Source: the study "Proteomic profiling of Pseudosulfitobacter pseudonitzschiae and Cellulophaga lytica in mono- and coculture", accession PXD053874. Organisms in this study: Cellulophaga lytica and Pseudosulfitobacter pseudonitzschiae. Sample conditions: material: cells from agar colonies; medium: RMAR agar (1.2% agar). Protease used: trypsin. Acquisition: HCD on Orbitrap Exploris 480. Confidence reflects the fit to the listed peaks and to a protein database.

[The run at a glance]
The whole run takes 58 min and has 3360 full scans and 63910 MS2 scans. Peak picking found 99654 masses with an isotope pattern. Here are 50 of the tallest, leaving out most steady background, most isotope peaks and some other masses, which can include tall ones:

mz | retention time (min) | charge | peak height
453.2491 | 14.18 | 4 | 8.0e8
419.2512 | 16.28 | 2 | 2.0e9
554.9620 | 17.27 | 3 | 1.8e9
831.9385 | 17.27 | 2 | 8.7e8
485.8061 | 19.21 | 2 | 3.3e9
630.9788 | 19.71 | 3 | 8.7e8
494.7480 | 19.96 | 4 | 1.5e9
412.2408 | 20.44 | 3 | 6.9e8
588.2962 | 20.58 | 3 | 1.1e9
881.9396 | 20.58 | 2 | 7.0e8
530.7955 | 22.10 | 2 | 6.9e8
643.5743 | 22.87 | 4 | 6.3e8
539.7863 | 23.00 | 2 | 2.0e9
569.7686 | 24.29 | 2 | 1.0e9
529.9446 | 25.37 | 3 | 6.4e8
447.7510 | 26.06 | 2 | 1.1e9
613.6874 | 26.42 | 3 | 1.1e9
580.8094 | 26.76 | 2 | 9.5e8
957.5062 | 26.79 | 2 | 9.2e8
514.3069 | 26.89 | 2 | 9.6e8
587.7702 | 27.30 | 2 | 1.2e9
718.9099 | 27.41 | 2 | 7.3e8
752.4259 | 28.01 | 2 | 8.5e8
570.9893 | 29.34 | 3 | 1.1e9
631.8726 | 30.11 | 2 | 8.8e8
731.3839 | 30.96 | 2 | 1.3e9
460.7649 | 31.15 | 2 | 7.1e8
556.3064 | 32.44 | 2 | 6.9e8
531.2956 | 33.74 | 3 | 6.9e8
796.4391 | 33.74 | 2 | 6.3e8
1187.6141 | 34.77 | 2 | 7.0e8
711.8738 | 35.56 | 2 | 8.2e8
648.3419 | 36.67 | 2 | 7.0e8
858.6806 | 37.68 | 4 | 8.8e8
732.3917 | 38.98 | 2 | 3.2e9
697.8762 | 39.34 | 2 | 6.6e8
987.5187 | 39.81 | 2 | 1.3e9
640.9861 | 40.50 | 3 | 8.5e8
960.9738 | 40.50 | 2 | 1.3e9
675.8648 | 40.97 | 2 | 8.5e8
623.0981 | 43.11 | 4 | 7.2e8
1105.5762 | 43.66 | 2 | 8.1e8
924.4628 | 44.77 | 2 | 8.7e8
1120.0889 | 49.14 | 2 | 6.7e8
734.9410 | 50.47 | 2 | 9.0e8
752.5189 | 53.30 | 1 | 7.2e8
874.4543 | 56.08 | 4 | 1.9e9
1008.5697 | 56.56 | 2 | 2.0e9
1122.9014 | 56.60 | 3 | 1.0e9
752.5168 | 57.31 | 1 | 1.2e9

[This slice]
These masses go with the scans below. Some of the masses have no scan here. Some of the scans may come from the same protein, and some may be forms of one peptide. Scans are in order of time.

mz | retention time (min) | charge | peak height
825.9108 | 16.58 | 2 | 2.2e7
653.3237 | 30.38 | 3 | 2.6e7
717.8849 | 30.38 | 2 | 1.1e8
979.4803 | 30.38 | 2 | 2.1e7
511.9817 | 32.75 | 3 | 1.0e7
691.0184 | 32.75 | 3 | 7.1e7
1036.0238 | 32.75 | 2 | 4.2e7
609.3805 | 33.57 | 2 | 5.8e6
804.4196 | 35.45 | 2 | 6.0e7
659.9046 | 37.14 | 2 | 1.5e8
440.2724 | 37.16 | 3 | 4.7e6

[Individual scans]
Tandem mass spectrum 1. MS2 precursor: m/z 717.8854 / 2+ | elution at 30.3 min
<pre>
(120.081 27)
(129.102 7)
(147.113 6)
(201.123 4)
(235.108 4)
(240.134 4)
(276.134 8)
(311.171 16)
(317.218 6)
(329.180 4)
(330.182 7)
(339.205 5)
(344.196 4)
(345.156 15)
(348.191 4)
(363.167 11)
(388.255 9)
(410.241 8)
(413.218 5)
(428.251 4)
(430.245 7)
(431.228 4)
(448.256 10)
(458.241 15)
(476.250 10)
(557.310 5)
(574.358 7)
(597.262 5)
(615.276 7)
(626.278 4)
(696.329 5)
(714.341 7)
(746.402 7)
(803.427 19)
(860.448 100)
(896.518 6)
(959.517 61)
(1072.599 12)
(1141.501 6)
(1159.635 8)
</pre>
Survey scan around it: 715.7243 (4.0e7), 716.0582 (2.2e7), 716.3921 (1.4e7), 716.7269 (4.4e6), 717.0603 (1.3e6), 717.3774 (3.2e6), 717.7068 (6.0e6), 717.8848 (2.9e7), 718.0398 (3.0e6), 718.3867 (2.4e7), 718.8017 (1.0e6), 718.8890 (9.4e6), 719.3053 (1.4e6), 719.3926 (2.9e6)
Fragment assignments:
- y10, 860.448
- y11, 959.517
- Imm-F, 120.081
- y9, 803.427
- b5-H2O, 458.241
- b4-H2O, 345.156
- y12, 1072.599
- b4, 363.167
- a5, 448.256
- b5, 476.250
- y4, 388.255
- y13, 1159.635
- b3, 276.134
- y6, 574.358
- y8, 746.402
- y1-H2O, 129.102
- y1, 147.113
- y3, 317.218
- b6-H2O, 557.310
- int. FS, 235.108
- int. SL, 201.123
- int. SVAA, 329.180
Candidates:
1. GAFSLVGGGDSVAAVK	99%
Protein: Phosphoglycerate kinase (pgk, F0RHC6)
Likely co-fragmented peptide: LKVAGAELNISAEDIDYSNK, charge 3, m/z 717.37; its peaks: y3 348.191, y5 626.278, b9 896.518, y10 1141.501

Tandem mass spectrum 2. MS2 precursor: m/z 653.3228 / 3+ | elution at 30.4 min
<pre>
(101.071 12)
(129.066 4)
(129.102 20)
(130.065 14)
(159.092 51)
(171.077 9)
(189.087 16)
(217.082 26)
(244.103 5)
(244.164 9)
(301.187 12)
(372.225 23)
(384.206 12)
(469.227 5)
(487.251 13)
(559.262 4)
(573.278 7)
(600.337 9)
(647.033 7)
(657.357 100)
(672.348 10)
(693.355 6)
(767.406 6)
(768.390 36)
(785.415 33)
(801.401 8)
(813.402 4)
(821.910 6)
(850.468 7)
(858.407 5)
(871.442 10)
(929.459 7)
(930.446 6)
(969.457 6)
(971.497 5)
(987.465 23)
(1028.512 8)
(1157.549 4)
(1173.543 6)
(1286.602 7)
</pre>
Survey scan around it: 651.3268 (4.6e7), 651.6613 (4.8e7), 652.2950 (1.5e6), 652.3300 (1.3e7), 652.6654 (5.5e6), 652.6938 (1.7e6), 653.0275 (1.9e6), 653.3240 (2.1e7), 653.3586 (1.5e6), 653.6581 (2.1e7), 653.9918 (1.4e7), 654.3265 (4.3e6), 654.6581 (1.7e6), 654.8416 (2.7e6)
Fragment assignments:
- y7, 657.357
- Imm-W, 159.092
- y8-NH3, 768.390
- y8, 785.415
- b2, 217.082
- b9, 987.465
- y4, 372.225
- y1-H2O, 129.102
- a2, 189.087
- y5, 487.251
- y3, 301.187
- Imm-Q, 101.071
- y8-H2O^2, 384.206
- y16^2, 871.442
- y6, 600.337
- y2, 244.164
- y10, 1028.512
- b7, 801.401
- y12, 1286.602
- b8, 930.446
- y8-H2O, 767.406
- y15^2, 821.910
- b10, 1173.543
- b9-H2O, 969.457
- y9, 971.497
- y15-NH3^2, 813.402
- int. AG, 129.066
- y11, 1157.549
Candidates:
1. TDVDKIEEGWQGLDAGPK	99%
Protein: Phosphoglycerate kinase (pgk, F0RHC6)

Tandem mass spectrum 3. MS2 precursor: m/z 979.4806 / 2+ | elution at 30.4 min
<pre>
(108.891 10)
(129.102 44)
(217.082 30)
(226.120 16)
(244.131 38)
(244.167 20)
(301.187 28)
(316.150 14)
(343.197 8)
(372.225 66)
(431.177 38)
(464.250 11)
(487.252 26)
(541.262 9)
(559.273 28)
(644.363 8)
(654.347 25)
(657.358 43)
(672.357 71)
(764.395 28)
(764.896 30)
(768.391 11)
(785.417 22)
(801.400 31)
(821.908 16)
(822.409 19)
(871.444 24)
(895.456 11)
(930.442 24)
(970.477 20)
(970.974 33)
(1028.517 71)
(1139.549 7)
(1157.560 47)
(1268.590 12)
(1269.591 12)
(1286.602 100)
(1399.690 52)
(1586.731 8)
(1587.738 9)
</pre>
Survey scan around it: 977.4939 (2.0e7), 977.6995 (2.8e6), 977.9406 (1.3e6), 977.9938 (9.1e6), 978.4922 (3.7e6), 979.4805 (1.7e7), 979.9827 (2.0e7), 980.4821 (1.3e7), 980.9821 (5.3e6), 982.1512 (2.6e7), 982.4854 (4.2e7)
The same neutral mass as scan 2, in a different charge state and at about the same time. Shared peaks include that scan's y5, y7, y8, y10, y11, y12, y15^2 and y16^2.
Fragment assignments:
- y12, 1286.602
- y10, 1028.517
- b6, 672.357
- y4, 372.225
- y13, 1399.690
- y11, 1157.560
- y1-H2O, 129.102
- y7, 657.358
- b4, 431.177
- int. DK, 244.131
- precursor-NH3^2, 970.974
- b7, 801.400
- b2, 217.082
- y14^2 M+1, 764.896
- b5, 559.273
- y14^2, 764.395
- y3, 301.187
- y5, 487.252
- b6-H2O, 654.347
- b8, 930.442
- y16^2, 871.444
- y8, 785.417
- y2, 244.167
- precursor-H2O^2, 970.477
- y15^2 M+1, 822.409
- int. AGP, 226.120
- y15^2, 821.908
- b3, 316.150
- y12-H2O M+1, 1269.591
- y12-H2O, 1268.590
- y8-NH3, 768.391
- b5-H2O, 541.262
- b14 M+1, 1587.738
- b14, 1586.731
- int. VDK, 343.197
- a6, 644.363
- y11-H2O, 1139.549
Candidates:
1. TDVDKIEEGWQGLDAGPK	99%
Protein: Phosphoglycerate kinase (pgk, F0RHC6)

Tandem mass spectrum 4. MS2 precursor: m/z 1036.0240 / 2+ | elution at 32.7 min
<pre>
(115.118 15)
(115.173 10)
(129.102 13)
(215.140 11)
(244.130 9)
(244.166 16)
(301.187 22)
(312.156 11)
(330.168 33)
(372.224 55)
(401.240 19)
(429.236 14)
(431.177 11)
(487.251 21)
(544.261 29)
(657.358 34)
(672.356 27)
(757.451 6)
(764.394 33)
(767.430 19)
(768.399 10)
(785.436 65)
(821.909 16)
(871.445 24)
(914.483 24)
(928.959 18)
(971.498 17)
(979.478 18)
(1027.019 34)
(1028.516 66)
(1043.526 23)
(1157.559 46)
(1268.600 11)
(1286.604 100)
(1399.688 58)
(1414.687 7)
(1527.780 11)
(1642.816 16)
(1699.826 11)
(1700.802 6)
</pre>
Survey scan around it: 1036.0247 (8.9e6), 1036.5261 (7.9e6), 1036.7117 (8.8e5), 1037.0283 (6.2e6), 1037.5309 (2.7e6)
Compared with scan 3, this peptide measures about 113.09 Da heavier. The peaks in common include scan 3's y5, y7, y10, y11, y13, y14^2, y15^2 and y16^2. Moved by the same mass: scan 3's b2 to 330.168 (b3 here), b3 to 429.236 (b4 here), b4 to 544.261 (b5 here), b5 to 672.356 (b6 here), b6 to 785.436 (b7 here).
Fragment assignments:
- y10, 1028.516
- b7, 785.436
- y13, 1399.688
- y4, 372.224
- y11, 1157.559
- precursor-H2O^2, 1027.019
- y7, 657.358
- b3, 330.168
- y14^2, 764.394
- b5, 544.261
- b6, 672.356
- y16^2, 871.445
- b8, 914.483
- b9, 1043.526
- y3, 301.187
- y5, 487.251
- a4, 401.240
- b7-H2O, 767.430
- y17^2, 928.959
- y18^2, 979.478
- y9, 971.498
- y15, 1642.816
- y15^2, 821.909
- y2, 244.166
- b4, 429.236
- y1-H2O, 129.102
- y14, 1527.780
- b15, 1699.826
- int. TDVD, 431.177
- b3-H2O, 312.156
- b2, 215.140
- int. DK, 244.130
- b12, 1414.687
- a7, 757.451
Candidates:
1. ITDVDKIEEGWQGLDAGPK	99%
Protein: Phosphoglycerate kinase (pgk, F0RHC6)

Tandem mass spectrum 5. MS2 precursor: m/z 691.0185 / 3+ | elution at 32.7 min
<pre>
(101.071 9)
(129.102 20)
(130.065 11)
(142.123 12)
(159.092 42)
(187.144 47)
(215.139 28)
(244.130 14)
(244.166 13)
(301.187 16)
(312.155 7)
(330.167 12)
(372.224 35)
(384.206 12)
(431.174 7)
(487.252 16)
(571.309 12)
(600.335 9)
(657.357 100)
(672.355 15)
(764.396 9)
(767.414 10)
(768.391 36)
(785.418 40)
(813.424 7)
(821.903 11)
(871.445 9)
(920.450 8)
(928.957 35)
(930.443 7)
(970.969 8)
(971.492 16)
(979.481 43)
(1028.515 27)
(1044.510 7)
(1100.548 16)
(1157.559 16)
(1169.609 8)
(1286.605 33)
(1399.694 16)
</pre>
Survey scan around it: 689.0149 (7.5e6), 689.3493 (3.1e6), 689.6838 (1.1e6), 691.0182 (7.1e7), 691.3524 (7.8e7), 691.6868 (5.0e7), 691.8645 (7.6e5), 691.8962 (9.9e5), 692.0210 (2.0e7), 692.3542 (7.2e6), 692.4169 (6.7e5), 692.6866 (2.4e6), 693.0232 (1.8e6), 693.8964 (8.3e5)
The same neutral mass as scan 4, at another charge and at about the same time. Recurring here: that scan's y10, y11, y13, y14^2, y15^2, y16^2, y17^2 and y18^2.
Fragment assignments:
- y7, 657.357
- a2, 187.144
- y18^2, 979.481
- Imm-W, 159.092
- y8, 785.418
- y8-NH3, 768.391
- y4, 372.224
- y17^2, 928.957
- b2, 215.139
- y10, 1028.515
- y1-H2O, 129.102
- b10, 1100.548
- y3, 301.187
- y9, 971.492
- y13, 1399.694
- y5, 487.252
- y11, 1157.559
- b6, 672.355
- y5^2, 244.130
- y2, 244.166
- b3, 330.167
- y8-H2O^2, 384.206
- y15^2, 821.903
- y8-H2O, 767.414
- y6, 600.335
- y14^2, 764.396
- Imm-Q, 101.071
- y16^2, 871.445
- y18-NH3^2, 970.969
- y17-NH3^2, 920.450
- b3-H2O, 312.155
Candidates:
1. ITDVDKIEEGWQGLDAGPK	99%
Protein: Phosphoglycerate kinase (pgk, F0RHC6)

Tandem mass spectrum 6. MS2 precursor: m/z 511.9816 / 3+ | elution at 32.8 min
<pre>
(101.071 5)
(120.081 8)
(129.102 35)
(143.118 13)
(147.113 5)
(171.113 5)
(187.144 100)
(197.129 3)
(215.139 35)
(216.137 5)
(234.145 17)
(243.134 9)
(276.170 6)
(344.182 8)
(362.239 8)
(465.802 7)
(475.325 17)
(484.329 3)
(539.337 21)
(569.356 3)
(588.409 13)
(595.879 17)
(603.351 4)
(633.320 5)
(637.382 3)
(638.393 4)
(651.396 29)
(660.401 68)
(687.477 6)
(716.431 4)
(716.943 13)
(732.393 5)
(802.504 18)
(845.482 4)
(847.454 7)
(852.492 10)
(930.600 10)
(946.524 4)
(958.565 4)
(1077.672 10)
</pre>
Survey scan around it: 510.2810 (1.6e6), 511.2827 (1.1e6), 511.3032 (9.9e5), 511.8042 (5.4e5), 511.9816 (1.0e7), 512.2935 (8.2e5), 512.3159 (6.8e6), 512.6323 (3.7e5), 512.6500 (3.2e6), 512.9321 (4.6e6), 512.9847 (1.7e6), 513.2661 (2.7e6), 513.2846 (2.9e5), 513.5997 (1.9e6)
Fragment assignments:
- a2, 187.144
- y11^2, 660.401
- b2, 215.139
- y1-H2O, 129.102
- y11-H2O^2, 651.396
- y9^2, 539.337
- y7, 802.504
- y2, 234.145
- y4, 475.325
- y10^2, 595.879
- y12^2, 716.943
- y5, 588.409
- y8, 930.600
- y9, 1077.672
- int. LE, 243.134
- b3, 344.182
- y3, 362.239
- Imm-F, 120.081
- y8^2, 465.802
- b7, 847.454
- y6, 687.477
- int. FK, 276.170
- y1, 147.113
- y2-H2O, 216.137
- b8, 946.524
- b2-H2O, 197.129
Candidates:
1. TLEIFKDVILKSK	99%
Protein: Phosphoglycerate kinase (pgk, F0RHC6)

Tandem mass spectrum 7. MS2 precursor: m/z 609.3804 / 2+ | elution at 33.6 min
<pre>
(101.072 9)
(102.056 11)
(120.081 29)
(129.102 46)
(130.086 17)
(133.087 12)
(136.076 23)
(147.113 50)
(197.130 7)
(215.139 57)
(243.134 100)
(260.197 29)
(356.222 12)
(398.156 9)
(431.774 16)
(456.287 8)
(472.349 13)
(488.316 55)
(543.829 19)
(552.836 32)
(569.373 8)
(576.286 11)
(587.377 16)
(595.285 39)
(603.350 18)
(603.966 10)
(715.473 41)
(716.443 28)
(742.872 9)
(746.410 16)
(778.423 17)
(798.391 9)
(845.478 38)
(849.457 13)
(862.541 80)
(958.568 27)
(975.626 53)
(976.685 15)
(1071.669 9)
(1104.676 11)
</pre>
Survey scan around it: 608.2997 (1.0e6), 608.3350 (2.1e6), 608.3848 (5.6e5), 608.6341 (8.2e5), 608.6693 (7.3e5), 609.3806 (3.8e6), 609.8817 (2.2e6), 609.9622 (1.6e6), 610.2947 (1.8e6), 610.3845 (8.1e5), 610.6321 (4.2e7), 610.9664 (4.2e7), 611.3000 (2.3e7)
Fragment assignments:
- b2, 243.134
- y7, 862.541
- a2, 215.139
- y8^2, 488.316
- y8, 975.626
- y1, 147.113
- y1-H2O, 129.102
- y6, 715.473
- b7, 845.478
- y9^2, 552.836
- y2, 260.197
- Imm-F, 120.081
- b8, 958.568
- y9-H2O^2, 543.829
- y1-NH3, 130.086
- b6, 746.410
- y5, 587.377
- y7^2, 431.774
- y4, 472.349
- b3, 356.222
- Imm-E, 102.056
- y9, 1104.676
Candidates:
1. LEIFKDVILK	99%
Protein: Phosphoglycerate kinase (pgk, F0RHC6)

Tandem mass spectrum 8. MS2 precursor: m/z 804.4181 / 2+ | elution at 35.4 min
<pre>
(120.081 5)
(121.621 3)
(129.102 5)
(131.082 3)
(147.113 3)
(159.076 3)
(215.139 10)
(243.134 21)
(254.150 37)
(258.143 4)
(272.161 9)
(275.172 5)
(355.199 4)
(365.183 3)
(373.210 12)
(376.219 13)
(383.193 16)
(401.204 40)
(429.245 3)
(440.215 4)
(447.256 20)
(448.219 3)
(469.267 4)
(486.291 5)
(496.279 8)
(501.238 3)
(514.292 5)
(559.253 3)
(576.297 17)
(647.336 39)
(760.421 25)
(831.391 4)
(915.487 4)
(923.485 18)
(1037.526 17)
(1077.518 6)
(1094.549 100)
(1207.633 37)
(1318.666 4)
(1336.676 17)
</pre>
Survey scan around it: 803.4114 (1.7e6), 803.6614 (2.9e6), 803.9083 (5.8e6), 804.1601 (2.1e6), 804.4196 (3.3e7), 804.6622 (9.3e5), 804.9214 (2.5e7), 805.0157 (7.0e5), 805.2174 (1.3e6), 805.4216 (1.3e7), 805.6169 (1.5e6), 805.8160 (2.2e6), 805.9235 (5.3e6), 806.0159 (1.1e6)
Fragment assignments:
- y10, 1094.549
- b4, 401.204
- y6, 647.336
- y11, 1207.633
- b3-H2O, 254.150
- y7, 760.421
- int. IE, 243.134
- y4, 447.256
- y8, 923.485
- y12, 1336.676
- y9, 1037.526
- y5, 576.297
- b4-H2O, 383.193
- y3, 376.219
- a4, 373.210
- int. TI, 215.139
- b3, 272.161
- b5-H2O, 496.279
- y10-NH3, 1077.518
- y2, 275.172
- a5, 486.291
- y1-H2O, 129.102
- b5, 514.292
- y12-H2O, 1318.666
- y2-NH3, 258.143
- b8-NH3, 831.391
- b2, 159.076
- int. IGNY, 448.219
- a2, 131.082
- y4-H2O, 429.245
- y1, 147.113
Candidates:
1. GTIEIGNYIAEATQK	99%
Protein: Phosphoglycerate kinase (pgk, F0RHC6)

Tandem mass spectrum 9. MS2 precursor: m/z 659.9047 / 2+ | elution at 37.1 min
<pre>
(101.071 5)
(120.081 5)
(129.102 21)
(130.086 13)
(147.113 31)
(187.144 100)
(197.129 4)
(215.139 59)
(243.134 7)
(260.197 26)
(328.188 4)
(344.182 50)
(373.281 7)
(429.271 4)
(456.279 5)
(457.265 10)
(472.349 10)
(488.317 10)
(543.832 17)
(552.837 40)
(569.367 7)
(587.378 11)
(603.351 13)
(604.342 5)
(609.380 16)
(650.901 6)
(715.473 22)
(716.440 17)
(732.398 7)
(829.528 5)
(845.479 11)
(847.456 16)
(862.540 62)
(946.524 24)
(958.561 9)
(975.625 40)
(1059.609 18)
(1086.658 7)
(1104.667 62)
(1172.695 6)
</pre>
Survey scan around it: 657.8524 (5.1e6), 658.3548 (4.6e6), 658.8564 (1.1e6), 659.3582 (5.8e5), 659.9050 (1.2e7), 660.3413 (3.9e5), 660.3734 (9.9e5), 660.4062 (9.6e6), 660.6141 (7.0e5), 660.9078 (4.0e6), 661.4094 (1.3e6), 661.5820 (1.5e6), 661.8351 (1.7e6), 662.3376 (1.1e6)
Relative to scan 7, the neutral mass is about 101.05 Da heavier. The peaks in common include that scan's y4, y5, y6, y7, y8, y8^2, y9 and y9^2. Shifted by that mass: that scan's b2 to 344.182 (b3 here), b3 to 457.265 (b4 here), b6 to 847.456 (b7 here), b7 to 946.524 (b8 here), b8 to 1059.609 (b9 here).
Fragment assignments:
- a2, 187.144
- y9, 1104.667
- y7, 862.540
- b2, 215.139
- b3, 344.182
- y8, 975.625
- y9^2, 552.837
- y1, 147.113
- y2, 260.197
- b8, 946.524
- y6, 715.473
- y1-H2O, 129.102
- b9, 1059.609
- y9-H2O^2, 543.832
- y10^2, 609.380
- b7, 847.456
- y1-NH3, 130.086
- y5, 587.378
- y8^2, 488.317
- y4, 472.349
- b4, 457.265
- int. LE, 243.134
- y3, 373.281
- y5-H2O, 569.367
- y9-H2O, 1086.658
- precursor-H2O^2, 650.901
- b10, 1172.695
- int. KDVI, 456.279
- Imm-F, 120.081
- int. DVI, 328.188
- a4, 429.271
- b2-H2O, 197.129
Candidates:
1. TLEIFKDVILK	99%
Protein: Phosphoglycerate kinase (pgk, F0RHC6)

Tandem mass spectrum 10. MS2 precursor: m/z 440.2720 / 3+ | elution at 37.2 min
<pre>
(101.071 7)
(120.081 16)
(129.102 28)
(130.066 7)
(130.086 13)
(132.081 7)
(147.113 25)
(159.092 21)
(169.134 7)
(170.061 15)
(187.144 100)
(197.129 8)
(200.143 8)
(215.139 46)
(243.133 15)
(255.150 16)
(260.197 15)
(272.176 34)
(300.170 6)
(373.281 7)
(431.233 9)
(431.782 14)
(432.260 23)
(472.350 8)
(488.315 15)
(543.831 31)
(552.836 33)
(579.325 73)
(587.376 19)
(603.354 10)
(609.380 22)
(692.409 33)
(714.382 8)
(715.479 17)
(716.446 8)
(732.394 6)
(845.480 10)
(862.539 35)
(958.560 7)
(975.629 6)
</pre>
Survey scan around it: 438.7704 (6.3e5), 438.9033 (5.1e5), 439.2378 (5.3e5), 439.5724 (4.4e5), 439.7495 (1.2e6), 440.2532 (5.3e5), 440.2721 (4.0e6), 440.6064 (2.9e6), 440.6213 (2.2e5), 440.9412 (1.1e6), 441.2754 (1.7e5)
The same neutral mass as scan 9, in a different charge state and at about the same time. Shared peaks include scan 9's y3, y4, y5, y7, y8, y8^2, y9^2 and y10^2.
Fragment assignments:
- y3^2, 187.144
- b2, 215.139
- y7, 862.539
- y9^2, 552.836
- y9-H2O^2, 543.831
- y1-H2O, 129.102
- y1, 147.113
- y10^2, 609.380
- y5, 587.376
- Imm-F, 120.081
- y2, 260.197
- y8^2, 488.315
- int. LE, 243.133
- y1-NH3, 130.086
- b2-H2O, 197.129
- y4, 472.350
- y3, 373.281
- y8, 975.629
Candidates:
1. TLEIFKDVILK	99%
Protein: Phosphoglycerate kinase (pgk, F0RHC6)

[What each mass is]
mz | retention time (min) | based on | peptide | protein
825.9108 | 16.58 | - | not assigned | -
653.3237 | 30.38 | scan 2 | TDVDKIEEGWQGLDAGPK | pgk
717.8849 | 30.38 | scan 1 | GAFSLVGGGDSVAAVK | pgk
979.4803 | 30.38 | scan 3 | TDVDKIEEGWQGLDAGPK | pgk
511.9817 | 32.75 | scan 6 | TLEIFKDVILKSK | pgk
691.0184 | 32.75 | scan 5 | ITDVDKIEEGWQGLDAGPK | pgk
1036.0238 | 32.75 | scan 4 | ITDVDKIEEGWQGLDAGPK | pgk
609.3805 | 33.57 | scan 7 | LEIFKDVILK | pgk
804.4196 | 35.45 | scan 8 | GTIEIGNYIAEATQK | pgk
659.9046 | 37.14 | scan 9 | TLEIFKDVILK | pgk
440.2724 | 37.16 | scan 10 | TLEIFKDVILK | pgk

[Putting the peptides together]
- Scans 1, 2, 3, 4, 5, 6, 7, 8, 9 and 10: 7 peptides of Phosphoglycerate kinase (pgk, F0RHC6). These scans cover residues 281-312 and 331-361 of its 396 residues.